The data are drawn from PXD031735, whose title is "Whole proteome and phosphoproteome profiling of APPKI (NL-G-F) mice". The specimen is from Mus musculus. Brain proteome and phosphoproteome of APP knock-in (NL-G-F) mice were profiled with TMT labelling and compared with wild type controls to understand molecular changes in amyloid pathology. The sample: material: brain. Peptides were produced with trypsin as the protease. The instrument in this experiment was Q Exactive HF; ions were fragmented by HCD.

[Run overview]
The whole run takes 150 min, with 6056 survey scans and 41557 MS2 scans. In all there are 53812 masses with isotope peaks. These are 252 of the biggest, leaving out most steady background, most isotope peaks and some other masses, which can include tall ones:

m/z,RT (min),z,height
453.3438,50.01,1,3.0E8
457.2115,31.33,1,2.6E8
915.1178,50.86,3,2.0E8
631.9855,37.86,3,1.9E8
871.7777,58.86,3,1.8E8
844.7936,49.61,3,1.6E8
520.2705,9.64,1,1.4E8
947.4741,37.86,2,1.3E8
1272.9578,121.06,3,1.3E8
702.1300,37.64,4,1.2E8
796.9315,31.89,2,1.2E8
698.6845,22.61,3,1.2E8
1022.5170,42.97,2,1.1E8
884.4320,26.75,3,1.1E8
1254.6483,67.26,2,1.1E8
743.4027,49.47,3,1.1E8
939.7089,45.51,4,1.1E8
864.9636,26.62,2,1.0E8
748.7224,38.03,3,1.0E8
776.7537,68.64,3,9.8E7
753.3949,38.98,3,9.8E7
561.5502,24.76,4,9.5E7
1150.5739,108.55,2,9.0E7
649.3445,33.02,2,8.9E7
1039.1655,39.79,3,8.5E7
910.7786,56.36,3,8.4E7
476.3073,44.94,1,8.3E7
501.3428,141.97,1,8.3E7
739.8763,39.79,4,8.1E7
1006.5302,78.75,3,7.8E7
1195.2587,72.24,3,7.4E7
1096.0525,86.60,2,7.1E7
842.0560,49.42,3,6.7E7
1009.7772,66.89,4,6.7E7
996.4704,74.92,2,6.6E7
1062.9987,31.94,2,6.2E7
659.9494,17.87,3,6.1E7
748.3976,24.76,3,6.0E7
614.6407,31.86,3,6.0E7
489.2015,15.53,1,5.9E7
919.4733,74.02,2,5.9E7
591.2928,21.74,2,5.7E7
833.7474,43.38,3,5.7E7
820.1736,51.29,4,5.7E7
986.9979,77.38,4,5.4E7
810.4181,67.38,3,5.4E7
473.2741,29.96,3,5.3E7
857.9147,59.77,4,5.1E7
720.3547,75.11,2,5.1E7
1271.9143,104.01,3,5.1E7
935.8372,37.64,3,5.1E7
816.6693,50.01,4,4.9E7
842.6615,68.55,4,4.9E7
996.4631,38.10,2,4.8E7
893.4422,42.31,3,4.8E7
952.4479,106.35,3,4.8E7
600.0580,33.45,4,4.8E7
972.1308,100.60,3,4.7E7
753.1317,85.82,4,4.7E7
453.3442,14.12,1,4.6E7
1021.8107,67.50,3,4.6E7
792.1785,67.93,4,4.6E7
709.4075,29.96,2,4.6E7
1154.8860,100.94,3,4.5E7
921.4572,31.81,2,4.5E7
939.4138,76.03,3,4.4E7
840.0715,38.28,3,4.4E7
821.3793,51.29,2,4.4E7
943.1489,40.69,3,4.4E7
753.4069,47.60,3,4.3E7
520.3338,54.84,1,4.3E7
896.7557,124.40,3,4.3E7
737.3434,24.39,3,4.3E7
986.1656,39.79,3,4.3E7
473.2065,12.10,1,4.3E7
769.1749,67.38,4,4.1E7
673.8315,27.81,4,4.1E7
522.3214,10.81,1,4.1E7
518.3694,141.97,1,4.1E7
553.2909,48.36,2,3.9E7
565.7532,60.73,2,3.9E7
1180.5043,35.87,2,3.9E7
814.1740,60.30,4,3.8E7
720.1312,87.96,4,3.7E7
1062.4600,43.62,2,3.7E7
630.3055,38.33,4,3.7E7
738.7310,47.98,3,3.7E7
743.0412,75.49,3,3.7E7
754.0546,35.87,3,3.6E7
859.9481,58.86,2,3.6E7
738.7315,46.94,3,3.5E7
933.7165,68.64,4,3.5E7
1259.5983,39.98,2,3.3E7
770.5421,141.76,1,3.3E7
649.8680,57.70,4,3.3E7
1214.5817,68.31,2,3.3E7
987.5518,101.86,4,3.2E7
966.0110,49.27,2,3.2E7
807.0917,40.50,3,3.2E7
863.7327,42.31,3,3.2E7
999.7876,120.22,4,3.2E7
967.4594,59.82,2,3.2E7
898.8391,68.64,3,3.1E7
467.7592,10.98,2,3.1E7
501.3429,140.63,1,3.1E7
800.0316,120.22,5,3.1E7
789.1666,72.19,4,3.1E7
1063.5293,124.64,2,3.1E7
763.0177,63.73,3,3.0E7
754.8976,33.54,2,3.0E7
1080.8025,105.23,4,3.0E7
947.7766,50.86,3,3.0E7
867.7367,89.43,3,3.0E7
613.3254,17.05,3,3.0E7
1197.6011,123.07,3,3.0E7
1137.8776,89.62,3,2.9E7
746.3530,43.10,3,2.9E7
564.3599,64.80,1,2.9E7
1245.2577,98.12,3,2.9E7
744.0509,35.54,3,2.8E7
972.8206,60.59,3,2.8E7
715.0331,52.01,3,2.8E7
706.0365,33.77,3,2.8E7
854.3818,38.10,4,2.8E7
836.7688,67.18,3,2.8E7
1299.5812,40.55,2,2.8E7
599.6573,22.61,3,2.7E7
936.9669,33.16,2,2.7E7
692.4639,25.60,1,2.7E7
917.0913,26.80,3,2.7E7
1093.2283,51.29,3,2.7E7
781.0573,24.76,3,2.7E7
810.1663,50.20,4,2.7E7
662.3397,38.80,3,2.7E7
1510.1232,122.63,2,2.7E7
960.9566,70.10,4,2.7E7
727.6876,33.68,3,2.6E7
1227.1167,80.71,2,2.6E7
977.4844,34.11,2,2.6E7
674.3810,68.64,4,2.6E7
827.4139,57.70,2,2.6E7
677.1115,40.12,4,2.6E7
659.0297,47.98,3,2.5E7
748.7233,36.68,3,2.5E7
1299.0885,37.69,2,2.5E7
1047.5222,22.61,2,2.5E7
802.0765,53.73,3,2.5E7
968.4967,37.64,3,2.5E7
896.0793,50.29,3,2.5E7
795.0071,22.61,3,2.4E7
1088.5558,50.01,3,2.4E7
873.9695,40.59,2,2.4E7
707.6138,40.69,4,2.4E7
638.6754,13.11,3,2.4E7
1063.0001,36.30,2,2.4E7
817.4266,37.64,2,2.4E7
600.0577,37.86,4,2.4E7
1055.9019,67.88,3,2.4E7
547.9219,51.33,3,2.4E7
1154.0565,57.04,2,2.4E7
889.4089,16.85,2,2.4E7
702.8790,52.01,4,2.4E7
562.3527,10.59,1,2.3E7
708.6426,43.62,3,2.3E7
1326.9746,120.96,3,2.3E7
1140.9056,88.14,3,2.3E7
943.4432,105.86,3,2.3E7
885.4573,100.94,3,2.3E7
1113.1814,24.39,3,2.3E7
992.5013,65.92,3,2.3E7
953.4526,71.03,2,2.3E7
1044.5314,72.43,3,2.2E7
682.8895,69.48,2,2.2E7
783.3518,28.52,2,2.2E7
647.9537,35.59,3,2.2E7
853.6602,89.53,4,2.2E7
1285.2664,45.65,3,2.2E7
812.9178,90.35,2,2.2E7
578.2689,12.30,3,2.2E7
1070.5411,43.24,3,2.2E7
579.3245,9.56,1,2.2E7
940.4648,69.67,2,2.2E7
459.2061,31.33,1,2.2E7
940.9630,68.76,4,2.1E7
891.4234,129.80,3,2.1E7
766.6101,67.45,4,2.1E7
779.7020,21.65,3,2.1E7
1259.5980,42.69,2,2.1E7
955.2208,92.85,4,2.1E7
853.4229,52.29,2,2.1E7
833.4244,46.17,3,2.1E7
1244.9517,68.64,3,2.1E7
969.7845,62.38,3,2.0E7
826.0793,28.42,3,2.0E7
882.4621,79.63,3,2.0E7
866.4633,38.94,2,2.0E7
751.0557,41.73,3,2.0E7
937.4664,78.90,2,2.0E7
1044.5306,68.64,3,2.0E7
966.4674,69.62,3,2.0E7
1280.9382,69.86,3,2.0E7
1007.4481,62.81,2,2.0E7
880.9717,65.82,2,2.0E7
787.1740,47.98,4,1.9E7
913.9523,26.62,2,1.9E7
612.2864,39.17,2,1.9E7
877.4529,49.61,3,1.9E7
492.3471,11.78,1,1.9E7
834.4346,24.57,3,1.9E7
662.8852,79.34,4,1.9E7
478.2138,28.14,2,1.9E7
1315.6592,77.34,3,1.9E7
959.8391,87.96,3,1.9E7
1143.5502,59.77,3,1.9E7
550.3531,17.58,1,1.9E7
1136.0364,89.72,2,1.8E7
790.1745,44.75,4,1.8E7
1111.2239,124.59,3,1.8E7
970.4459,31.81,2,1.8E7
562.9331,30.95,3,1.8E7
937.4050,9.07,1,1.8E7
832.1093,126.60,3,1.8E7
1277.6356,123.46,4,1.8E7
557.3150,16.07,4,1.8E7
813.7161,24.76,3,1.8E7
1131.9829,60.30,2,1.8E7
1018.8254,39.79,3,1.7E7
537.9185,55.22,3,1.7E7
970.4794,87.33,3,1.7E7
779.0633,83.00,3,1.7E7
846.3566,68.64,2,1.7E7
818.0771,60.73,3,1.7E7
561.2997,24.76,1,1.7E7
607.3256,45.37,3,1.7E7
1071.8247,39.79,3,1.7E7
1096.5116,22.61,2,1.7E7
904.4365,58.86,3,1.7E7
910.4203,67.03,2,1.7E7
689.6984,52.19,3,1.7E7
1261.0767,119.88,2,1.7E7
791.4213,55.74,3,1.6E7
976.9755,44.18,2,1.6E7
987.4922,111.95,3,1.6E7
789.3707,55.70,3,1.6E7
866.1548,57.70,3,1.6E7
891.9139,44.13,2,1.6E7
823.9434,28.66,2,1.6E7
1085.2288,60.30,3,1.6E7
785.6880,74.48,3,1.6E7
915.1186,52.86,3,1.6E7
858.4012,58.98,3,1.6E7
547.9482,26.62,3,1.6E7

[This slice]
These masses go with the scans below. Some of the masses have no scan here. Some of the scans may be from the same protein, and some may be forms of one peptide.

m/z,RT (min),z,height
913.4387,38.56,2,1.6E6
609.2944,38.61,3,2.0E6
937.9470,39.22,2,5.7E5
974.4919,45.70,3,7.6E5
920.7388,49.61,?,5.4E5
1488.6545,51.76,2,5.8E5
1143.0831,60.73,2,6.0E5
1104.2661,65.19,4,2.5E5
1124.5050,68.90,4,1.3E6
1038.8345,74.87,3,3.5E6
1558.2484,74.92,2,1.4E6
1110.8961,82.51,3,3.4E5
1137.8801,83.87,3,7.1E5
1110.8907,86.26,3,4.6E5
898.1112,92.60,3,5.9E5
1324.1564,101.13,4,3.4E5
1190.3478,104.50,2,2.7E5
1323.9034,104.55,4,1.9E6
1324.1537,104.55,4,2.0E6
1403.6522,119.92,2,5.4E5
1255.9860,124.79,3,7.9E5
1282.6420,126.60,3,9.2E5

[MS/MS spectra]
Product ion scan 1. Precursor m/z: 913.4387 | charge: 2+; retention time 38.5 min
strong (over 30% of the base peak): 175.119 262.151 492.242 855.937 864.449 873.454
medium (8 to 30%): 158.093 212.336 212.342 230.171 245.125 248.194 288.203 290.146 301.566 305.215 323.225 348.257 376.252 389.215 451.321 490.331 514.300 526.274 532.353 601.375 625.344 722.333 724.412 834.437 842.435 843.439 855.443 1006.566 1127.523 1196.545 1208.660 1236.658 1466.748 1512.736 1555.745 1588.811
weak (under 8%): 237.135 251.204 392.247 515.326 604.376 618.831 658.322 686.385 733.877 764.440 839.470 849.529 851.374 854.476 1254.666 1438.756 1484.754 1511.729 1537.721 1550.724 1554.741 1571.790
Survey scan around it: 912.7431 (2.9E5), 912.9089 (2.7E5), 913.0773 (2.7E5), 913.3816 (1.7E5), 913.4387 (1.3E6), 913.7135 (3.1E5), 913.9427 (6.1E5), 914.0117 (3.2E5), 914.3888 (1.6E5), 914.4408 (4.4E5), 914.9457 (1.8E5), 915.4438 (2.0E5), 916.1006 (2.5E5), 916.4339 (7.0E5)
Shortlist:
1) (tmtpro)-ARS(ph)YIETETESR, 99%
From: Ankyrin-2 (Ank2, Q8C8R3)
Peaks accounted for: y(1)-17 158.093 | y(1) 175.119 | y(2)-17 245.125 | y(2) 262.151 | intact tag 305.215 | a(1) 348.257 | b(1) 376.252 | y(4) 492.242 | b(2)-17 515.326 | b(2) 532.353 | b(3)-98 601.375 | b(8)-98^2 618.831 | y(6) 722.333 | b(10)-98^2 733.877 | b(4)-98 764.440 | y(7) 851.374 | precursor-98^2 864.449 | b(6)-98 1006.566 | y(9) 1127.523 | y(10)-98 1196.545 | b(8)-98 1236.658 | b(10)-98 1466.748

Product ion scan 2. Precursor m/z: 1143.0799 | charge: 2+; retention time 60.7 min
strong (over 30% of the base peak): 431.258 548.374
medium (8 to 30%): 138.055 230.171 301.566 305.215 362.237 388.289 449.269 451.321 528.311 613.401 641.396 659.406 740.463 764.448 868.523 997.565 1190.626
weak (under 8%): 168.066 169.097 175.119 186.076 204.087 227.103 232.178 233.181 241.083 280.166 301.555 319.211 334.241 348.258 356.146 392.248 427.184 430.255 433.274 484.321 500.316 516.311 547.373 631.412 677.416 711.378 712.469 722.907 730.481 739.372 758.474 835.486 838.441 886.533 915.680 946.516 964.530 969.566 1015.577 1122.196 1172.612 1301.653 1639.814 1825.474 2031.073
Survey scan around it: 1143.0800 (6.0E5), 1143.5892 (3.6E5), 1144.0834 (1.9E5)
Shortlist:
1) (tmtpro)-GS(ph)PIVQEPEEASEPK(tmtpro), 99%
From: Ankyrin-2 (Ank2, Q8C8R3)
Peaks accounted for: EP internal 227.103 | intact tag 305.215 | a(1) 334.241 | EPE internal 356.146 | b(1) 362.237 | PEEA internal 427.184 | b(2)-98 431.258 | y(1) 451.321 | b(3)-98 528.311 | y(2) 548.374 | b(4)-98 641.396 | y(3)-18 659.406 | y(3) 677.416 | a(4) 711.378 | b(4) 739.372 | b(5)-98 740.463 | y(4) 764.448 | y(5) 835.486 | b(5) 838.441 | b(6)-98 868.523 | y(6)-18 946.516 | y(6) 964.530 | b(7)-98 997.565 | y(8)-18 1172.612 | y(8) 1190.626 | y(9)-18 1301.653 | b(13)-98 1639.814

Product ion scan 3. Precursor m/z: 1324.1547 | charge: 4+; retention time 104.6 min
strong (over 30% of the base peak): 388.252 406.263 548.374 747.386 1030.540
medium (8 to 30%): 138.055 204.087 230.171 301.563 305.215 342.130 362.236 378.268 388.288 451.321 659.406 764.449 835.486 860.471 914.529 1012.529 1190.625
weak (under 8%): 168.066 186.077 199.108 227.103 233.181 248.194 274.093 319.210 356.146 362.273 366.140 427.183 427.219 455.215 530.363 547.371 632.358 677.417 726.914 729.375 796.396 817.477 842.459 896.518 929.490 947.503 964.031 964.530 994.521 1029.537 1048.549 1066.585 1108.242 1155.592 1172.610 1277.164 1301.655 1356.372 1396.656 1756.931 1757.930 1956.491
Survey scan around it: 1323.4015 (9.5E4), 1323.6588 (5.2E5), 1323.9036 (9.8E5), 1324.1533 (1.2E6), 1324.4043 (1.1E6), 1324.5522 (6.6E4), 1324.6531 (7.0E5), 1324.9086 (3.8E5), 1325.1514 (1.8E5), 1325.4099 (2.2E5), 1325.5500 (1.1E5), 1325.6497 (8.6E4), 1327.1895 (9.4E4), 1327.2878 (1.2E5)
Shortlist:
1) [+304.2071]-TPEDISTPPEGTK[+304.2071]PC[+58.0055]LQT[+79.9663]PVTSERGS[+79.9663]PIVQEPEEASEPK[+304.2071] as its M+2 isotope, 30%
2) [+304.2071]-TPEDISTPPEGTK[+304.2071]PC[+58.0055]LQTPVTS[+79.9663]ERGS[+79.9663]PIVQEPEEASEPK[+304.2071] as its M+2 isotope, 10%
3) [+304.2071]-TPEDISTPPEGTK[+304.2071]PC[+58.0055]LQT[+79.9663]PVTS[+79.9663]ERGSPIVQEPEEASEPK[+304.2071] as its M+2 isotope, 5%
4) [+304.2071]-TPEDISTPPEGT[+79.9663]K[+304.2071]PC[+58.0055]LQTPVTSERGS[+79.9663]PIVQEPEEASEPK[+304.2071] as its M+2 isotope, 5%
From: Ankyrin-2 (Ank2, Q8C8R3), if the peptide is right
Fragments explained for the first candidate: TP internal 199.108 | PE internal 227.103 | intact tag 305.215 | PED internal 342.130 | EPE internal 356.146 | a(1) 378.268 | b(1) 406.263 | PEEA internal 427.183 | y(1) 451.321 | PEDI internal 455.215 | y(2)-18 530.363 | y(2) 548.374 | b(3) 632.358 | y(3)-18 659.406 | y(3) 677.417 | b(4)-18 729.375 | b(4) 747.386 | y(4) 764.449 | y(5)-18 817.477 | y(5) 835.486 | b(5)-18 842.459 | b(5) 860.471 | PPEGTK[+304.2071] internal 914.529 | b(6)-18 929.490 | b(6) 947.503 | y(6) 964.530 | b(7)-18 1030.540 | b(7) 1048.549 | y(8)-18 1172.610 | y(8) 1190.625 | y(9)-18 1301.655 | y(13) 1756.931 | y(13) M+1 1757.930

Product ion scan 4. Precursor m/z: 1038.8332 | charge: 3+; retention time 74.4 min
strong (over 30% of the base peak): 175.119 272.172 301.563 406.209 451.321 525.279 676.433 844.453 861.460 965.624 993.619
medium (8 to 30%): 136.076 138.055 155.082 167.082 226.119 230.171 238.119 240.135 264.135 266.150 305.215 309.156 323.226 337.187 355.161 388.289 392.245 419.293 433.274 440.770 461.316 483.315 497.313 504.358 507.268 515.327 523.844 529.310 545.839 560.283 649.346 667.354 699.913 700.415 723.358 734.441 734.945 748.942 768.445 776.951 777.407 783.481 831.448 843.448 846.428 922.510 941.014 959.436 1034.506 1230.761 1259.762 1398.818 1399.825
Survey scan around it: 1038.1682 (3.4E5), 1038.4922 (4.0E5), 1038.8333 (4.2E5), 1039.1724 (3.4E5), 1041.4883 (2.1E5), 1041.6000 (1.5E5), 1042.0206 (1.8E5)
Shortlist:
1) (tmtpro)-TQDQQEY(ph)YVTTPGAEVEDPQK(tmtpro), 65%
2) (tmtpro)-TQDQQEYY(ph)VTTPGAEVEDPQK(tmtpro), 20%
3) (tmtpro)-TQDQQEYYVTT(ph)PGAEVEDPQK(tmtpro), 5%
From: Ankyrin-2 (Ank2, Q8C8R3)
Fragments explained for the first candidate: Imm-Y 136.076 | intact tag 305.215 | y(1) 451.321 | b(3) 649.346 | y(3) 676.433 | b(4) 777.407 | b(6) 1034.506

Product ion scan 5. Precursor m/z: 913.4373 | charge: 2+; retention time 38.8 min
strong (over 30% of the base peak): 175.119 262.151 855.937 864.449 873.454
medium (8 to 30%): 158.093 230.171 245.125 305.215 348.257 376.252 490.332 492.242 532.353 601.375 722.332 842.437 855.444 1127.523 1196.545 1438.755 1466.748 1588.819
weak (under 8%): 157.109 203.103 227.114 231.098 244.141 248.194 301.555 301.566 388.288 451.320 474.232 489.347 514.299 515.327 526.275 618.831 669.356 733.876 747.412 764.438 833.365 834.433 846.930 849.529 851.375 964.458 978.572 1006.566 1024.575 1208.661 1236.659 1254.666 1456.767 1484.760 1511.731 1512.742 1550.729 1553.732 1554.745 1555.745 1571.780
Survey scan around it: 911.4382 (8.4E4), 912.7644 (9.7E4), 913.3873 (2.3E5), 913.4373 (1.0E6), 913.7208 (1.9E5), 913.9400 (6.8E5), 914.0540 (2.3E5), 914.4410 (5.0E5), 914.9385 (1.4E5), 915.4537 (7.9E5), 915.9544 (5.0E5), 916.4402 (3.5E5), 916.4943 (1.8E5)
Same precursor as scan 1 and at about the same time. Shared peaks include that scan's b(1), b(2), y(1), y(2), y(4), y(6), y(7) and y(9).
Shortlist:
1) (tmtpro)-ARS(ph)YIETETESR, 99%
From: Ankyrin-2 (Ank2, Q8C8R3)
Peaks accounted for: y(1)-18 157.109 | y(1)-17 158.093 | y(1) 175.119 | ET-28 internal 203.103 | ET internal 231.098 | y(2)-18 244.141 | y(2)-17 245.125 | y(2) 262.151 | intact tag 305.215 | a(1) 348.257 | b(1) 376.252 | y(4)-18 474.232 | y(4) 492.242 | b(2)-17 515.327 | b(2) 532.353 | b(3)-98 601.375 | b(8)-98^2 618.831 | b(9)-98^2 669.356 | y(6) 722.332 | b(10)-98^2 733.876 | b(4)-98 764.438 | y(7)-18 833.365 | y(7) 851.375 | precursor-98^2 864.449 | y(8) 964.458 | b(6)-98 1006.566 | y(9) 1127.523 | y(10)-98 1196.545 | b(8)-98 1236.659 | b(10)-98 1466.748

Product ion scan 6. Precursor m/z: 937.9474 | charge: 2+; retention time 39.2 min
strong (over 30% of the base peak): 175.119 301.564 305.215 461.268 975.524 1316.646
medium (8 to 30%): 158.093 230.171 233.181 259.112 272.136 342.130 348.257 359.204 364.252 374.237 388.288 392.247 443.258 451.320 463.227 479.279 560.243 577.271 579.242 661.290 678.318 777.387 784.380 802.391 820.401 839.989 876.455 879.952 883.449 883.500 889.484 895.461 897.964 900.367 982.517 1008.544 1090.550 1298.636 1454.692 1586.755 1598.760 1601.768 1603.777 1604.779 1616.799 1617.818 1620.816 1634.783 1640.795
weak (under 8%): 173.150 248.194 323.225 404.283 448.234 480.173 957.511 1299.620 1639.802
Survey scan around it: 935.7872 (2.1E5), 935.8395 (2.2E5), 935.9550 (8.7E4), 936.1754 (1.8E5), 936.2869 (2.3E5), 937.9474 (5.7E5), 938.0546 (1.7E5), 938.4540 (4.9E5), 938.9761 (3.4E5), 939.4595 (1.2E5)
Shortlist:
1) (tmtpro)-SS(ph)PEDVVVTNSSNR, 99%
From: Ankyrin-2 (Ank2, Q8C8R3)
Peaks accounted for: y(1)-17 158.093 | y(1) 175.119 | y(2)-17 272.136 | intact tag 305.215 | PED internal 342.130 | a(1) 364.252 | b(1) 392.247 | b(2)-98 461.268 | y(4) 463.227 | y(5)-17 560.243 | y(5) 577.271 | y(6)-17 661.290 | y(6) 678.318 | y(7) 777.387 | b(5)-98 802.391 | y(8) 876.455 | b(5) 900.367 | y(9)-18 957.511 | y(9) 975.524 | y(10) 1090.550 | y(12)-17 1299.620 | y(12) 1316.646

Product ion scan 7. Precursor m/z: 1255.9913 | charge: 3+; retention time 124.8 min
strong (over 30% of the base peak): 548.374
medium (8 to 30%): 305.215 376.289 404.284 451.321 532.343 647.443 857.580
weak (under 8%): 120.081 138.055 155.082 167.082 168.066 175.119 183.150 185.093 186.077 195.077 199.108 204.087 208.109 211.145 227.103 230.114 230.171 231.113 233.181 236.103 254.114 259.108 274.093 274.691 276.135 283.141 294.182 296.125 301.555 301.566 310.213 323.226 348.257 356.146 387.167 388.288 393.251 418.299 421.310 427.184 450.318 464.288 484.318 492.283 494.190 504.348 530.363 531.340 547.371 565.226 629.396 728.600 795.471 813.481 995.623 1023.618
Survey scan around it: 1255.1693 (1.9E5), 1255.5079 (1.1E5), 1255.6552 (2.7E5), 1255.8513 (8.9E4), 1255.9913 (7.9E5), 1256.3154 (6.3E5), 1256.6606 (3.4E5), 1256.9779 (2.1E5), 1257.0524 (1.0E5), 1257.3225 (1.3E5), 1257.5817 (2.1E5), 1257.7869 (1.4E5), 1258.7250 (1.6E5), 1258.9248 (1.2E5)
Shortlist:
1) (tmtpro)-VQPPSPLPSSIDSNSS(ph)PEEATQFQPIVPK(tmtpro) as its M+1 isotope, 40%
2) (tmtpro)-VQPPSPLPS(ph)SIDSNSSPEEATQFQPIVPK(tmtpro) as its M+1 isotope, 10%
3) (tmtpro)-VQPPSPLPSSIDSNSSPEEAT(ph)QFQPIVPK(tmtpro) as its M+1 isotope, 10%
4) (tmtpro)-VQPPSPLPSSIDSNS(ph)SPEEATQFQPIVPK(tmtpro) as its M+1 isotope, 10%
From: Ankyrin-2 (Ank2, Q8C8R3), if the peptide is right
Fragments explained for the first candidate: Imm-F 120.081 | PS-18 internal 167.082 | PL-28 internal 183.150 | PS internal 185.093 | PE-28 internal 199.108 | PL internal 211.145 | PE internal 227.103 | TQ internal 230.114 | y(2)^2 274.691 | QF internal 276.135 | intact tag 305.215 | PIV internal 310.213 | PEE internal 356.146 | a(1) 376.289 | b(1) 404.284 | PEEA internal 427.184 | y(1) 451.321 | PPSPL internal 492.283 | a(2) 504.348 | y(2)-18 530.363 | b(2) 532.343 | y(2) 548.374 | b(3) 629.396 | y(3) 647.443 | b(5)-18 795.471 | b(5) 813.481 | y(5) 857.580 | a(7) 995.623 | b(7) 1023.618

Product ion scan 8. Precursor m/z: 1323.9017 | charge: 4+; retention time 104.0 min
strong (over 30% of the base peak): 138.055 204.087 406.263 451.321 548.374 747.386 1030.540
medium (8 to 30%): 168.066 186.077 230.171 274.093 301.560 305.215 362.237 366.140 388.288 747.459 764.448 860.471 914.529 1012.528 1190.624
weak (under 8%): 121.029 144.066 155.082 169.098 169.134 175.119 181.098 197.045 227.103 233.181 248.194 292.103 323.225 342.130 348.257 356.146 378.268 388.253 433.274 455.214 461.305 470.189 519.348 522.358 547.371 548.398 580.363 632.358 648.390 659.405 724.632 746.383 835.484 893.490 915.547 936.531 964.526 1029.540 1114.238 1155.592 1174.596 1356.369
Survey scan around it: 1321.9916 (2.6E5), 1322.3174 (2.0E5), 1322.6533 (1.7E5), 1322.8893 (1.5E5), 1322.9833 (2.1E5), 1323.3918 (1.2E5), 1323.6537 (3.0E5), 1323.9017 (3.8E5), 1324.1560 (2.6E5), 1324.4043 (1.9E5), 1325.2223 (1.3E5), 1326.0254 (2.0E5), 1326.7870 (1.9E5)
Shortlist:
1) [+304.2071]-TPEDIST[+79.9663]PPEGTK[+304.2071]PC[+58.0055]LQTPVTSERGS[+79.9663]PIVQEPEEASEPK[+304.2071] as its M+1 isotope, 25%
2) [+304.2071]-TPEDIST[+79.9663]PPEGTK[+304.2071]PC[+58.0055]LQT[+79.9663]PVTSERGSPIVQEPEEASEPK[+304.2071] as its M+1 isotope, 15%
3) [+304.2071]-TPEDIS[+79.9663]TPPEGTK[+304.2071]PC[+58.0055]LQTPVTSERGS[+79.9663]PIVQEPEEASEPK[+304.2071] as its M+1 isotope, 10%
4) [+304.2071]-TPEDIST[+79.9663]PPEGTK[+304.2071]PC[+58.0055]LQTPVTS[+79.9663]ERGSPIVQEPEEASEPK[+304.2071] as its M+1 isotope, 5%
From: Ankyrin-2 (Ank2, Q8C8R3), if the peptide is right
Fragments explained for the first candidate: PE internal 227.103 | intact tag 305.215 | PED internal 342.130 | EPE internal 356.146 | a(1) 378.268 | b(1) 406.263 | y(1) 451.321 | PEDI internal 455.214 | y(2) 548.374 | b(3) 632.358 | y(3)-18 659.405 | b(4) 747.386 | y(4) 764.448 | y(5) 835.484 | b(5) 860.471 | PPEGTK[+304.2071] internal 914.529 | y(6) 964.526 | b(7)-98 1030.540 | y(8) 1190.624

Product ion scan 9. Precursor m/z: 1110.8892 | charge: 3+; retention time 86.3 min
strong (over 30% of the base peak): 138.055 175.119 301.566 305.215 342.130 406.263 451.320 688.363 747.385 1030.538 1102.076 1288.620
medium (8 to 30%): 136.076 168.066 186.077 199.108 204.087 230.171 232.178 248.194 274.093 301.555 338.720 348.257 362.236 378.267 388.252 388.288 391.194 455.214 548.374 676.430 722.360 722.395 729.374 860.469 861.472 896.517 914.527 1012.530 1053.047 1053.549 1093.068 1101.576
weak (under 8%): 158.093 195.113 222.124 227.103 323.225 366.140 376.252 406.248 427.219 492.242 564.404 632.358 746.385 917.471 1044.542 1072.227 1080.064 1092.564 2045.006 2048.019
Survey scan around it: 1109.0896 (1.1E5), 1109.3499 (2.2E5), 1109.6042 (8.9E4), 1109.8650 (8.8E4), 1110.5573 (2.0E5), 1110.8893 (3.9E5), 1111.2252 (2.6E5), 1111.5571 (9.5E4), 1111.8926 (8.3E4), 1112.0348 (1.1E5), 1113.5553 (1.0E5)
Shortlist:
1) [+304.2071]-TPEDIST[+79.9663]PPEGTK[+304.2071]PC[+58.0055]LQTPVTSER as its M+1 isotope, 70%
2) [+304.2071]-TPEDIS[+79.9663]TPPEGTK[+304.2071]PC[+58.0055]LQTPVTSER as its M+1 isotope, 15%
From: Ankyrin-2 (Ank2, Q8C8R3)
Fragments explained for the first candidate: y(1)-17 158.093 | y(1) 175.119 | PP internal 195.113 | TP internal 199.108 | PE internal 227.103 | intact tag 305.215 | PED internal 342.130 | a(1) 378.267 | y(3) 391.194 | b(1) 406.263 | PEDI internal 455.214 | y(4) 492.242 | b(3) 632.358 | y(6) 688.363 | b(4)-18 729.374 | b(4) 747.385 | b(5) 860.469 | b(5) M+1 861.472 | PPEGTK[+304.2071] internal 914.527 | y(8) 917.471 | y(16)-17^2 1044.542 | y(16)^2 1053.047 | y(16)^2 M+1 1053.549 | y(17)-18^2 1092.564 | y(17)-17^2 1093.068 | y(17)^2 1101.576 | y(17)^2 M+1 1102.076 | y(11) 1288.620

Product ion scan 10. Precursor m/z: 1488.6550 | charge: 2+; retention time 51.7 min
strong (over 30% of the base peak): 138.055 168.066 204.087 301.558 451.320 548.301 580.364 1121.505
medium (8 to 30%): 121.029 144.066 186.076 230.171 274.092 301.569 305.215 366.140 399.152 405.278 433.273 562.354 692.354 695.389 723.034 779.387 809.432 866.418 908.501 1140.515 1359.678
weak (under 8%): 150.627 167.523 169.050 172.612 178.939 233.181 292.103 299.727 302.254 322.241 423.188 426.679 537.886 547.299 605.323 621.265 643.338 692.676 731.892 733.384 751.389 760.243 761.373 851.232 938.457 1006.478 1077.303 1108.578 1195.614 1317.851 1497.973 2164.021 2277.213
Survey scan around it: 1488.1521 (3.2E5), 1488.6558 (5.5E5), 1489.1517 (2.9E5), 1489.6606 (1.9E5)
Shortlist:
1) (tmtpro)-QDGSSSAS(ph)DPDADYSAEVNDEK(tmtpro) as its M+1 isotope, 90%
2) (tmtpro)-QDGSSS(ph)ASDPDADYSAEVNDEK(tmtpro) as its M+1 isotope, 5%
From: Ankyrin-2 (Ank2, Q8C8R3)
Fragments explained for the first candidate: intact tag 305.215 | DPDA internal 399.152 | a(1) 405.278 | b(1) 433.273 | y(1) 451.320 | b(2) 548.301 | y(2)-18 562.354 | y(2) 580.364 | b(3) 605.323 | b(4) 692.354 | y(3) 695.389 | a(5) 751.389 | b(5)-18 761.373 | b(5) 779.387 | y(4) 809.432 | b(6) 866.418 | y(5) 908.501 | b(8)-98 1006.478 | y(7) 1108.578 | b(9)-98 1121.505 | y(8) 1195.614

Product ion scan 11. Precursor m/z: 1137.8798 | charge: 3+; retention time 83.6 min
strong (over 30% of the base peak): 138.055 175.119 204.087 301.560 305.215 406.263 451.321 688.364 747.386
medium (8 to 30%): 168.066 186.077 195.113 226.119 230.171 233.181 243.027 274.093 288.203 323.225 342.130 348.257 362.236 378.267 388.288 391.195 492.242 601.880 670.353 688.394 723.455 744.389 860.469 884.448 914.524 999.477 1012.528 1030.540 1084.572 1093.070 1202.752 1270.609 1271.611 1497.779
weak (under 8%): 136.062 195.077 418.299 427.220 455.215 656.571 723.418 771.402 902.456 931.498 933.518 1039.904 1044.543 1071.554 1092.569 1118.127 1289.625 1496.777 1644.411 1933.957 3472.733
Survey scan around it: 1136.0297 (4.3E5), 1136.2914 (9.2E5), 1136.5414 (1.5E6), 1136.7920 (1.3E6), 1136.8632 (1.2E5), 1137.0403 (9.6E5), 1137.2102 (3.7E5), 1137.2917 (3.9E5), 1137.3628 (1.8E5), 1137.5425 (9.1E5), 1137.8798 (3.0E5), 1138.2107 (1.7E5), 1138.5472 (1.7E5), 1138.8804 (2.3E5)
Shortlist:
1) [+304.2071]-TPEDIST[+79.9663]PPEGTK[+304.2071]PC[+58.0055]LQT[+79.9663]PVTSER as its M+2 isotope, 65%
2) [+304.2071]-TPEDIS[+79.9663]TPPEGTK[+304.2071]PC[+58.0055]LQT[+79.9663]PVTSER as its M+2 isotope, 20%
From: Ankyrin-2 (Ank2, Q8C8R3)
Fragments explained for the first candidate: y(1) 175.119 | intact tag 305.215 | PED internal 342.130 | a(1) 378.267 | y(3) 391.195 | b(1) 406.263 | PEDI internal 455.215 | y(4) 492.242 | y(6)-18 670.353 | y(6) 688.364 | b(4) 747.386 | y(7)-98 771.402 | b(5) 860.469 | PPEGTK[+304.2071] internal 914.524 | b(7)-98 1030.540 | y(17)-98^2 1092.569 | y(17)-98^2 M+1 1093.070 | y(11)-98 1270.609 | y(11)-98 M+1 1271.611

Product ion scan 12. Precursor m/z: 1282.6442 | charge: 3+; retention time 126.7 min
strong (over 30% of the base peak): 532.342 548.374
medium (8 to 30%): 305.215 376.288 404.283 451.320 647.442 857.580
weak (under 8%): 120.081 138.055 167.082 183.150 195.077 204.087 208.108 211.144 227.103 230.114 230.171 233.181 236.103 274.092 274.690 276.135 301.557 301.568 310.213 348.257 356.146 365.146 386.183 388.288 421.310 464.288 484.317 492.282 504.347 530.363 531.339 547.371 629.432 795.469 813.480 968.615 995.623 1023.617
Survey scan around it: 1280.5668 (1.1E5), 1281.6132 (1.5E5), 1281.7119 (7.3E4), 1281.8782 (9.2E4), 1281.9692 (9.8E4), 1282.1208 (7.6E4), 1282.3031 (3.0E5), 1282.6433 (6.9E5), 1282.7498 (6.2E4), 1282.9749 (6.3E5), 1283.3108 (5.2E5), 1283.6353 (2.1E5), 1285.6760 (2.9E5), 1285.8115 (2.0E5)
Shortlist:
1) (tmtpro)-VQPPSPLPS(ph)SIDSNSS(ph)PEEATQFQPIVPK(tmtpro) as its M+1 isotope, 15%
2) (tmtpro)-VQPPSPLPSS(ph)IDSNSS(ph)PEEATQFQPIVPK(tmtpro) as its M+1 isotope, 15%
3) (tmtpro)-VQPPSPLPSSIDSNSS(ph)PEEAT(ph)QFQPIVPK(tmtpro) as its M+1 isotope, 10%
4) (tmtpro)-VQPPSPLPSSIDS(ph)NSS(ph)PEEATQFQPIVPK(tmtpro) as its M+1 isotope, 10%
From: Ankyrin-2 (Ank2, Q8C8R3), if the peptide is right
Fragments explained for the first candidate: Imm-F 120.081 | PL-28 internal 183.150 | PL internal 211.144 | PE internal 227.103 | TQ internal 230.114 | y(2)^2 274.690 | QF internal 276.135 | intact tag 305.215 | PIV internal 310.213 | PEE internal 356.146 | a(1) 376.288 | b(1) 404.283 | y(1) 451.320 | PPSPL internal 492.282 | a(2) 504.347 | y(2)-18 530.363 | b(2) 532.342 | y(2) 548.374 | y(3)-18 629.432 | y(3) 647.442 | b(5)-18 795.469 | b(5) 813.480 | y(5) 857.580 | y(6)-17 968.615 | a(7) 995.623 | b(7) 1023.617

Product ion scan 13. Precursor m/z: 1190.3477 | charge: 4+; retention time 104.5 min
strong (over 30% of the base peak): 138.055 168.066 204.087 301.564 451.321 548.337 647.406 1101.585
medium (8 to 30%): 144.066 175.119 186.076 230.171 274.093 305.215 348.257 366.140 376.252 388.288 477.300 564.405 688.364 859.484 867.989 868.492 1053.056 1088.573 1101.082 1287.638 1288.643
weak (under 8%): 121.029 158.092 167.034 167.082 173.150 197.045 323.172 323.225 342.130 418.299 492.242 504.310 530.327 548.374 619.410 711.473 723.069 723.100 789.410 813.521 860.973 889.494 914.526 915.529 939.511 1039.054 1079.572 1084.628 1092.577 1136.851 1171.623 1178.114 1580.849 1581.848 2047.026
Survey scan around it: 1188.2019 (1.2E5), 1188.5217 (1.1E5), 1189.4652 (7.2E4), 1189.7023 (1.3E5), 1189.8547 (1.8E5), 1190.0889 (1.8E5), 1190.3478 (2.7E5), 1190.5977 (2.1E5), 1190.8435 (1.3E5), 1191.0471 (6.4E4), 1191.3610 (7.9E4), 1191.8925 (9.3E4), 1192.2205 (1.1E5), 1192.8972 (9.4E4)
Shortlist:
1) [+304.2071]-ATAVPDS[+79.9663]LC[+58.0055]K[+304.2071]TPEDIST[+79.9663]PPEGTK[+304.2071]PC[+58.0055]LQTPVTSER as its M+1 isotope, 40%
2) [+304.2071]-ATAVPDSLC[+58.0055]K[+304.2071]T[+79.9663]PEDIST[+79.9663]PPEGTK[+304.2071]PC[+58.0055]LQTPVTSER as its M+1 isotope, 25%
3) [+304.2071]-ATAVPDS[+79.9663]LC[+58.0055]K[+304.2071]TPEDIS[+79.9663]TPPEGTK[+304.2071]PC[+58.0055]LQTPVTSER as its M+1 isotope, 10%
4) [+304.2071]-ATAVPDSLC[+58.0055]K[+304.2071]T[+79.9663]PEDIS[+79.9663]TPPEGTK[+304.2071]PC[+58.0055]LQTPVTSER as its M+1 isotope, 5%
From: Ankyrin-2 (Ank2, Q8C8R3), if the peptide is right
Fragments explained for the first candidate: y(1)-17 158.092 | y(1) 175.119 | intact tag 305.215 | PED internal 342.130 | a(1) 348.257 | b(1) 376.252 | b(2) 477.300 | y(4) 492.242 | b(3)-18 530.327 | b(3) 548.337 | a(4) 619.410 | b(4) 647.406 | y(6) 688.364 | y(7) 789.410 | b(6) 859.484 | y(12)^2 860.973 | PPEGTK[+304.2071] internal 914.526 | PPEGTK[+304.2071] internal M+1 915.529 | b(14)-98^2 1039.054 | y(16)^2 1053.056 | y(17)-18^2 1092.577 | y(17)^2 1101.585

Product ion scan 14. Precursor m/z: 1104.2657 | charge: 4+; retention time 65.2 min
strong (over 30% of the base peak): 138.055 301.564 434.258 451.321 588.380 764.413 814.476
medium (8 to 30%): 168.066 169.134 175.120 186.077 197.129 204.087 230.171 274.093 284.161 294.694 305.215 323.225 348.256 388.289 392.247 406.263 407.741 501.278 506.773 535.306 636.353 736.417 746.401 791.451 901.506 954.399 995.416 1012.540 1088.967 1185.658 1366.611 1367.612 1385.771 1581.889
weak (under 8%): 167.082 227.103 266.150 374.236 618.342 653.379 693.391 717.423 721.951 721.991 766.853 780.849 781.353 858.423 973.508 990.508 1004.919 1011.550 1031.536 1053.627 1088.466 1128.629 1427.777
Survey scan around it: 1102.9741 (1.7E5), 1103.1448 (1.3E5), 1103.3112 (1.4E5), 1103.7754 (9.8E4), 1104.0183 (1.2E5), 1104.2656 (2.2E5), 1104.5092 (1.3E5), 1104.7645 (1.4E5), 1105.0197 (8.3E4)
Shortlist:
1) [+304.2071]-ETTQPETC[+58.0055]DGHGC[+58.0055]ETVS[+79.9663]PSNSATPVSLGVQSPEHK[+304.2071], 65%
2) [+304.2071]-ETTQPETC[+58.0055]DGHGC[+58.0055]ET[+79.9663]VSPSNSATPVSLGVQSPEHK[+304.2071], 10%
3) [+304.2071]-ETTQPETC[+58.0055]DGHGC[+58.0055]ETVSPSNSAT[+79.9663]PVSLGVQSPEHK[+304.2071], 5%
From: Ankyrin-2 (Ank2, Q8C8R3), if the peptide is right
Fragments explained for the first candidate: PV-28 internal 169.134 | PV internal 197.129 | PE internal 227.103 | PVS-18 internal 266.150 | PVS internal 284.161 | y(2)^2 294.694 | intact tag 305.215 | a(1) 406.263 | y(4)^2 407.741 | b(1) 434.258 | y(1) 451.321 | y(6)-17^2 506.773 | b(2) 535.306 | y(2) 588.380 | b(3)-18 618.342 | b(3) 636.353 | y(10)^2 693.391 | y(3) 717.423 | a(4) 736.417 | b(4)-18 746.401 | b(4) 764.413 | y(12)^2 791.451 | y(4) 814.476 | y(5) 901.506 | b(6) 990.508 | y(6)-18 1011.550 | y(6)-17 1012.540 | y(7) 1128.629 | y(8) 1185.658 | y(10) 1385.771 | y(12) 1581.889

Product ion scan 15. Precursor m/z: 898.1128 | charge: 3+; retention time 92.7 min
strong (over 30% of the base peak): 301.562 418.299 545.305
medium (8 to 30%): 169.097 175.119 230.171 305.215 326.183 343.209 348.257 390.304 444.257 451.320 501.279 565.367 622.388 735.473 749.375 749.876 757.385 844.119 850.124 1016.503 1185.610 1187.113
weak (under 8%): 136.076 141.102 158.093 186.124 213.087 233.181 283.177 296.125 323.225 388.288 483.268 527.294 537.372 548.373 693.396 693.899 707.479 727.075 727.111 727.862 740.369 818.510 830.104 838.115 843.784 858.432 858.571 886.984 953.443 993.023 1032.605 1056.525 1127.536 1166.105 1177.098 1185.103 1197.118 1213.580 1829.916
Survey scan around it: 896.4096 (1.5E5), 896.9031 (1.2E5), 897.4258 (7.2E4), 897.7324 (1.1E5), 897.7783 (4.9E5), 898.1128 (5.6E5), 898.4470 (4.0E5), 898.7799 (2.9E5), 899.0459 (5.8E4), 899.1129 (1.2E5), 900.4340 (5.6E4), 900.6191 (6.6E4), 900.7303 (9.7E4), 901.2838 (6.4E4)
Shortlist:
1) (tmtpro)-IFGLM(ox)VDRQS(ph)QGTTPDTTPAR as its M+1 isotope, 98%
From: Ankyrin-2 (Ank2, Q8C8R3)
Peaks accounted for: PA-28 internal 141.102 | y(1)-17 158.093 | PA internal 169.097 | y(1) 175.119 | PD internal 213.087 | intact tag 305.215 | y(3)-17 326.183 | y(3) 343.209 | a(1) 390.304 | b(1) 418.299 | y(4) 444.257 | y(5)-18 527.294 | a(2) 537.372 | y(5) 545.305 | b(2) 565.367 | b(3) 622.388 | a(4) 707.479 | b(4) 735.473 | y(14)-98^2 749.375 | y(14)-98^2 M+1 749.876 | y(7) 757.385 | b(5)-64 818.510 | y(8) 858.432 | y(10) 1016.503 | b(7)-64 1032.605 | y(11)-17 1127.536 | y(12)-98 1213.580

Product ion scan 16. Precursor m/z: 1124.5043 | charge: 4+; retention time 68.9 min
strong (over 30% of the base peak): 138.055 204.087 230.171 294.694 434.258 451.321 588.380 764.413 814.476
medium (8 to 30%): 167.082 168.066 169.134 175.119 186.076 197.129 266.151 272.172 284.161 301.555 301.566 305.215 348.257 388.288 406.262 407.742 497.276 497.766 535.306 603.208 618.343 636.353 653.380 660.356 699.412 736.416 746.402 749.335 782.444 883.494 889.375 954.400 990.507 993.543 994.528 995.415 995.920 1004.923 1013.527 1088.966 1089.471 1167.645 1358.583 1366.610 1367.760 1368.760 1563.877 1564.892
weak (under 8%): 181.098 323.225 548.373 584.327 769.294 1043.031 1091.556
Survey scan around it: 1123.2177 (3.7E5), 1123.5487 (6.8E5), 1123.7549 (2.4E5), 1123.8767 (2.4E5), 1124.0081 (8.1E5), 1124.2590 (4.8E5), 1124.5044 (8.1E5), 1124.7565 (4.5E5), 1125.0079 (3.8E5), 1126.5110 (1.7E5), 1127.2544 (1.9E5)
Shortlist:
1) [+304.2071]-ETTQPETC[+58.0055]DGHGC[+58.0055]ETVSPSNSAT[+79.9663]PVSLGVQS[+79.9663]PEHK[+304.2071] as its M+1 isotope, 35%
2) [+304.2071]-ETTQPETC[+58.0055]DGHGC[+58.0055]ETVS[+79.9663]PSNSATPVSLGVQS[+79.9663]PEHK[+304.2071] as its M+1 isotope, 30%
3) [+304.2071]-ETTQPETC[+58.0055]DGHGC[+58.0055]ETVSPSNS[+79.9663]ATPVSLGVQS[+79.9663]PEHK[+304.2071] as its M+1 isotope, 10%
4) [+304.2071]-ETTQPETC[+58.0055]DGHGC[+58.0055]ETVSPS[+79.9663]NSATPVSLGVQS[+79.9663]PEHK[+304.2071] as its M+1 isotope, 5%
From: Ankyrin-2 (Ank2, Q8C8R3), if the peptide is right
Fragments explained for the first candidate: PV-28 internal 169.134 | PV internal 197.129 | VSP-18 internal 266.151 | VSP internal 284.161 | y(2)^2 294.694 | intact tag 305.215 | a(1) 406.262 | y(4)^2 407.742 | b(1) 434.258 | y(1) 451.321 | b(2) 535.306 | y(8)-98^2 584.327 | y(2) 588.380 | b(3)-18 618.343 | b(3) 636.353 | y(3)-18 699.412 | a(4) 736.416 | b(4)-18 746.402 | b(4) 764.413 | y(12)-98^2 782.444 | y(4) 814.476 | y(5)-98 883.494 | b(6) 990.507 | b(7) 1091.556 | y(8)-98 1167.645 | y(10)-98 1367.760 | y(10)-98 M+1 1368.760 | y(12)-98 1563.877 | y(12)-98 M+1 1564.892

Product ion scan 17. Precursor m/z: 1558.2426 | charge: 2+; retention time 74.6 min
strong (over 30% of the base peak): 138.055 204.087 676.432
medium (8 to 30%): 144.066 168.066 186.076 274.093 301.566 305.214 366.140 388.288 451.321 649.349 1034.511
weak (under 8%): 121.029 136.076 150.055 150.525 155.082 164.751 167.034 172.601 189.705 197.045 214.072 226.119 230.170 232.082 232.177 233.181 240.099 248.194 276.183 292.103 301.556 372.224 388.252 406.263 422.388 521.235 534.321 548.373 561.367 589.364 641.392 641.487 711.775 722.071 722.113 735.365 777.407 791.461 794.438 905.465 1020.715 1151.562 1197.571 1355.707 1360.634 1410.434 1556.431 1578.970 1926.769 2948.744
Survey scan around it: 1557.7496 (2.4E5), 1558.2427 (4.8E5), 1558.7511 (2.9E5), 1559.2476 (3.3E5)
Shortlist:
1) (tmtpro)-TQDQQEYYVTT(ph)PGAEVEDPQK(tmtpro) as its M+1 isotope, 65%
2) (tmtpro)-TQDQQEYYVT(ph)TPGAEVEDPQK(tmtpro) as its M+1 isotope, 30%
From: Ankyrin-2 (Ank2, Q8C8R3)
Fragments explained for the first candidate: Imm-Y 136.076 | PGA internal 226.119 | intact tag 305.214 | b(1) 406.263 | y(1) 451.321 | b(2) 534.321 | y(2)-18 561.367 | b(3) 649.349 | y(3) 676.432 | b(4) 777.407 | y(4) 791.461 | b(5) 905.465 | b(6) 1034.511 | b(7) 1197.571 | y(10)-18 1355.707 | b(8) 1360.634

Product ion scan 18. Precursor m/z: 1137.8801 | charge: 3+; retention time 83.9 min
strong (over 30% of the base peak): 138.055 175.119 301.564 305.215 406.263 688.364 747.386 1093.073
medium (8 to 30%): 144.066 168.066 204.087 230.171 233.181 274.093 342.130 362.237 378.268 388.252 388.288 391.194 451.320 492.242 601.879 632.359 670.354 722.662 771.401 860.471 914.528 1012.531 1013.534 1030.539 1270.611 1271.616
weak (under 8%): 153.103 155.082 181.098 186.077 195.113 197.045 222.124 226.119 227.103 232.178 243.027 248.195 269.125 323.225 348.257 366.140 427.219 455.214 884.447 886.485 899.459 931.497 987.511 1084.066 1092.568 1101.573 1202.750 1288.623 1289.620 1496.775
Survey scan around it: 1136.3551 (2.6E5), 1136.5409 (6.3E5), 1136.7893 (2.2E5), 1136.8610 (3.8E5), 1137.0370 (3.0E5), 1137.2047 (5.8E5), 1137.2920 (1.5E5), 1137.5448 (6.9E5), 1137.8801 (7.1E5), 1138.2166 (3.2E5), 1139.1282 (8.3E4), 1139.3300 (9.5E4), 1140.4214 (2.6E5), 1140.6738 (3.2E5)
Shortlist:
1) [+304.2071]-TPEDIST[+79.9663]PPEGTK[+304.2071]PC[+58.0055]LQT[+79.9663]PVTSER as its M+2 isotope, 70%
2) [+304.2071]-TPEDIS[+79.9663]TPPEGTK[+304.2071]PC[+58.0055]LQT[+79.9663]PVTSER as its M+2 isotope, 15%
From: Ankyrin-2 (Ank2, Q8C8R3)
Fragments explained for the first candidate: y(1) 175.119 | PP internal 195.113 | PE internal 227.103 | intact tag 305.215 | PED internal 342.130 | a(1) 378.268 | y(3) 391.194 | b(1) 406.263 | PEDI internal 455.214 | y(4) 492.242 | b(3) 632.359 | y(6)-18 670.354 | y(6) 688.364 | b(4) 747.386 | y(7)-98 771.401 | b(5) 860.471 | y(8)-98 899.459 | PPEGTK[+304.2071] internal 914.528 | b(7)-98 1030.539 | y(17)-98^2 1092.568 | y(17)-98^2 M+1 1093.073 | b(15)-98^2 1101.573 | y(11)-98 1270.611 | y(11)-98 M+1 1271.616

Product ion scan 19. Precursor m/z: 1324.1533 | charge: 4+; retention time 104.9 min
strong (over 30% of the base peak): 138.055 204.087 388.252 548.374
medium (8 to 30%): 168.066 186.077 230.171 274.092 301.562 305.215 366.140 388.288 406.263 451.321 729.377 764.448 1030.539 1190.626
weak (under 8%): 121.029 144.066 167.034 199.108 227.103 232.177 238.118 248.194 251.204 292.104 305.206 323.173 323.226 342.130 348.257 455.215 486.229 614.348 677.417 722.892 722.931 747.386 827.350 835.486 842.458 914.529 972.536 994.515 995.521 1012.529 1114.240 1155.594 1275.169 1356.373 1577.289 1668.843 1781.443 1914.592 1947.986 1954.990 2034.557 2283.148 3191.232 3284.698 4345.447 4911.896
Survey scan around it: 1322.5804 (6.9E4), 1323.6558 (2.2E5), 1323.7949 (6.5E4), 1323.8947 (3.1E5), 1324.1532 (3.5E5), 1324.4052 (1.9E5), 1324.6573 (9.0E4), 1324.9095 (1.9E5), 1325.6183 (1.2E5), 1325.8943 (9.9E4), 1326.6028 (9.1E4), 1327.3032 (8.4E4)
Shortlist:
1) [+304.2071]-T[+79.9663]PEDISTPPEGTK[+304.2071]PC[+58.0055]LQTPVTSERGS[+79.9663]PIVQEPEEASEPK[+304.2071] as its M+2 isotope, 40%
2) [+304.2071]-T[+79.9663]PEDISTPPEGTK[+304.2071]PC[+58.0055]LQT[+79.9663]PVTSERGSPIVQEPEEASEPK[+304.2071] as its M+2 isotope, 25%
3) [+304.2071]-T[+79.9663]PEDISTPPEGTK[+304.2071]PC[+58.0055]LQTPVTS[+79.9663]ERGSPIVQEPEEASEPK[+304.2071] as its M+2 isotope, 10%
4) [+304.2071]-T[+79.9663]PEDISTPPEGTK[+304.2071]PC[+58.0055]LQTPVT[+79.9663]SERGSPIVQEPEEASEPK[+304.2071] as its M+2 isotope, 5%
From: Ankyrin-2 (Ank2, Q8C8R3)
Fragments explained for the first candidate: intact tag 305.215 | PED internal 342.130 | y(1) 451.321 | PEDI internal 455.215 | b(1) 486.229 | y(2) 548.374 | b(3)-98 614.348 | y(3) 677.417 | b(4)-98 729.377 | y(4) 764.448 | b(4) 827.350 | y(5) 835.486 | b(5)-98 842.458 | PPEGTK[+304.2071] internal 914.529 | b(13)-98^2 972.536 | b(7)-98 1030.539 | y(8) 1190.626

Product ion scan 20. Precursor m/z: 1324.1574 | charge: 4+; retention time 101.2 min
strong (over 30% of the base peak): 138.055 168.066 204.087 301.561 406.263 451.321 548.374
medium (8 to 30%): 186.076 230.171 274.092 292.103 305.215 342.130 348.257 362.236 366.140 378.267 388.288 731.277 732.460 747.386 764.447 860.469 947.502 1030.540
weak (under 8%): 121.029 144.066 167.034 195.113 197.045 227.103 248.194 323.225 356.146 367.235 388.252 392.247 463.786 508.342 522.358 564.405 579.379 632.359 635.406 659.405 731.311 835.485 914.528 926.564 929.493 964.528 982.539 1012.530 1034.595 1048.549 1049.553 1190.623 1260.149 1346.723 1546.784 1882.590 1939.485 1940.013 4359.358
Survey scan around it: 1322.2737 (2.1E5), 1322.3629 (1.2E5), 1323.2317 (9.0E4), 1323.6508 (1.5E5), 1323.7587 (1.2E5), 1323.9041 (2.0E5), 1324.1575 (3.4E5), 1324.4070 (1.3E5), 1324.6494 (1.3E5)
Shortlist:
1) [+304.2071]-TPEDISTPPEGTK[+304.2071]PC[+58.0055]LQT[+79.9663]PVTSERGS[+79.9663]PIVQEPEEASEPK[+304.2071] as its M+2 isotope, 35%
2) [+304.2071]-TPEDISTPPEGTK[+304.2071]PC[+58.0055]LQTPVTS[+79.9663]ERGS[+79.9663]PIVQEPEEASEPK[+304.2071] as its M+2 isotope, 10%
3) [+304.2071]-TPEDISTPPEGT[+79.9663]K[+304.2071]PC[+58.0055]LQTPVTSERGS[+79.9663]PIVQEPEEASEPK[+304.2071] as its M+2 isotope, 10%
4) [+304.2071]-TPEDISTPPEGTK[+304.2071]PC[+58.0055]LQT[+79.9663]PVTS[+79.9663]ERGSPIVQEPEEASEPK[+304.2071] as its M+2 isotope, 5%
From: Ankyrin-2 (Ank2, Q8C8R3), if the peptide is right
Fragments explained for the first candidate: intact tag 305.215 | PED internal 342.130 | EPE internal 356.146 | a(1) 378.267 | b(1) 406.263 | y(1) 451.321 | y(2) 548.374 | b(3) 632.359 | y(3)-18 659.405 | b(4) 747.386 | y(4) 764.447 | y(5) 835.485 | b(5) 860.469 | PPEGTK[+304.2071] internal 914.528 | b(6)-18 929.493 | b(6) 947.502 | y(6) 964.528 | b(7)-18 1030.540 | b(7) 1048.549 | b(7) M+1 1049.553 | y(8) 1190.623 | y(11) 1546.784

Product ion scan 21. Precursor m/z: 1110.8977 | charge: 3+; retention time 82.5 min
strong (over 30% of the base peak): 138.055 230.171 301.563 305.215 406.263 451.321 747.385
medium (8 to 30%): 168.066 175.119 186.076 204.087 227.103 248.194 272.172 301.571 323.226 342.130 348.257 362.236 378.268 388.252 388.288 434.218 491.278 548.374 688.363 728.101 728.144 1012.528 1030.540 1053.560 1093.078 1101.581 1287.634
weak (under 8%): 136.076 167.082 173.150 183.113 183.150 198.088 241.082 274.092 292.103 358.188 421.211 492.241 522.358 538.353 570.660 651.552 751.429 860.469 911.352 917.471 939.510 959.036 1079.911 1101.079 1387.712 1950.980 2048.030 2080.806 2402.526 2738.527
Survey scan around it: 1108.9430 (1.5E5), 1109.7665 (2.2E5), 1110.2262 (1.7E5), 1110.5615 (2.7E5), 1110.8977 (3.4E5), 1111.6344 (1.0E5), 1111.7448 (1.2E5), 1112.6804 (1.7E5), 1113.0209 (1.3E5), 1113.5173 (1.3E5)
Shortlist:
1) [+304.2071]-TPEDIST[+79.9663]PPEGTK[+304.2071]PC[+58.0055]LQTPVTSER as its M+1 isotope, 65%
2) [+304.2071]-TPEDIS[+79.9663]TPPEGTK[+304.2071]PC[+58.0055]LQTPVTSER as its M+1 isotope, 20%
From: Ankyrin-2 (Ank2, Q8C8R3)
Fragments explained for the first candidate: y(1) 175.119 | intact tag 305.215 | PED internal 342.130 | a(1) 378.268 | b(1) 406.263 | y(4) 492.241 | y(6) 688.363 | b(4) 747.385 | b(5) 860.469 | y(8) 917.471 | y(17)^2 1101.581

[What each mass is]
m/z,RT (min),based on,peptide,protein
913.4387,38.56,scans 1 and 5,(tmtpro)-ARS(ph)YIETETESR,Ank2
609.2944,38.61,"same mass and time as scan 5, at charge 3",(tmtpro)-ARS(ph)YIETETESR,Ank2
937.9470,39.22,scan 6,(tmtpro)-SS(ph)PEDVVVTNSSNR,Ank2
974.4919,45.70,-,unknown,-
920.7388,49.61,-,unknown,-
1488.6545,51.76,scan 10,(tmtpro)-QDGSSSAS(ph)DPDADYSAEVNDEK(tmtpro) as its M+1 isotope (site uncertain),Ank2
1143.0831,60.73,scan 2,(tmtpro)-GS(ph)PIVQEPEEASEPK(tmtpro),Ank2
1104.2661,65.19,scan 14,[+304.2071]-ETTQPETC[+58.0055]DGHGC[+58.0055]ETVS[+79.9663]PSNSATPVSLGVQSPEHK[+304.2071] (uncertain),"Ank2, if the peptide is right"
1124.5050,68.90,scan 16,[+304.2071]-ETTQPETC[+58.0055]DGHGC[+58.0055]ETVSPSNSAT[+79.9663]PVSLGVQS[+79.9663]PEHK[+304.2071] as its M+1 isotope (only a guess),"Ank2, if the peptide is right"
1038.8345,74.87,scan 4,(tmtpro)-TQDQQEY(ph)YVTTPGAEVEDPQK(tmtpro) (site uncertain),Ank2
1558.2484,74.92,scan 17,(tmtpro)-TQDQQEYYVTT(ph)PGAEVEDPQK(tmtpro) as its M+1 isotope (site uncertain),Ank2
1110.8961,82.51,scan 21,[+304.2071]-TPEDIST[+79.9663]PPEGTK[+304.2071]PC[+58.0055]LQTPVTSER as its M+1 isotope (site uncertain),Ank2
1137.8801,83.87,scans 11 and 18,[+304.2071]-TPEDIST[+79.9663]PPEGTK[+304.2071]PC[+58.0055]LQT[+79.9663]PVTSER as its M+2 isotope (site uncertain),Ank2
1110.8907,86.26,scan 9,[+304.2071]-TPEDIST[+79.9663]PPEGTK[+304.2071]PC[+58.0055]LQTPVTSER as its M+1 isotope (site uncertain),Ank2
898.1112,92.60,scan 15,(tmtpro)-IFGLM(ox)VDRQS(ph)QGTTPDTTPAR as its M+1 isotope,Ank2
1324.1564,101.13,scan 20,[+304.2071]-TPEDISTPPEGTK[+304.2071]PC[+58.0055]LQT[+79.9663]PVTSERGS[+79.9663]PIVQEPEEASEPK[+304.2071] as its M+2 isotope (only a guess),"Ank2, if the peptide is right"
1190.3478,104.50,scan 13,[+304.2071]-ATAVPDS[+79.9663]LC[+58.0055]K[+304.2071]TPEDIST[+79.9663]PPEGTK[+304.2071]PC[+58.0055]LQTPVTSER as its M+1 isotope (only a guess),"Ank2, if the peptide is right"
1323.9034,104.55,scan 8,[+304.2071]-TPEDIST[+79.9663]PPEGTK[+304.2071]PC[+58.0055]LQTPVTSERGS[+79.9663]PIVQEPEEASEPK[+304.2071] as its M+1 isotope (only a guess),"Ank2, if the peptide is right"
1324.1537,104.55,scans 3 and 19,[+304.2071]-T[+79.9663]PEDISTPPEGTK[+304.2071]PC[+58.0055]LQTPVTSERGS[+79.9663]PIVQEPEEASEPK[+304.2071] as its M+2 isotope (site uncertain),Ank2
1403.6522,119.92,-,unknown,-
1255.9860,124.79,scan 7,(tmtpro)-VQPPSPLPSSIDSNSS(ph)PEEATQFQPIVPK(tmtpro) as its M+1 isotope (only a guess),"Ank2, if the peptide is right"
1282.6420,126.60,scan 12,(tmtpro)-VQPPSPLPS(ph)SIDSNSS(ph)PEEATQFQPIVPK(tmtpro) as its M+1 isotope (only a guess),"Ank2, if the peptide is right"

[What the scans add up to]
- Scans 1, 2, 4, 5, 6, 9, 10, 11, 15, 17, 18, 19 and 21: 8 peptides of Ankyrin-2 (Ank2, Q8C8R3). These scans cover residues 2576-2597, 2923-2936, 3023-3043, 3360-3371, 3708-3728 and 3739-3777 of its 3898 residues. Scans 3, 7, 8, 12, 13, 14, 16 and 20 may belong here too.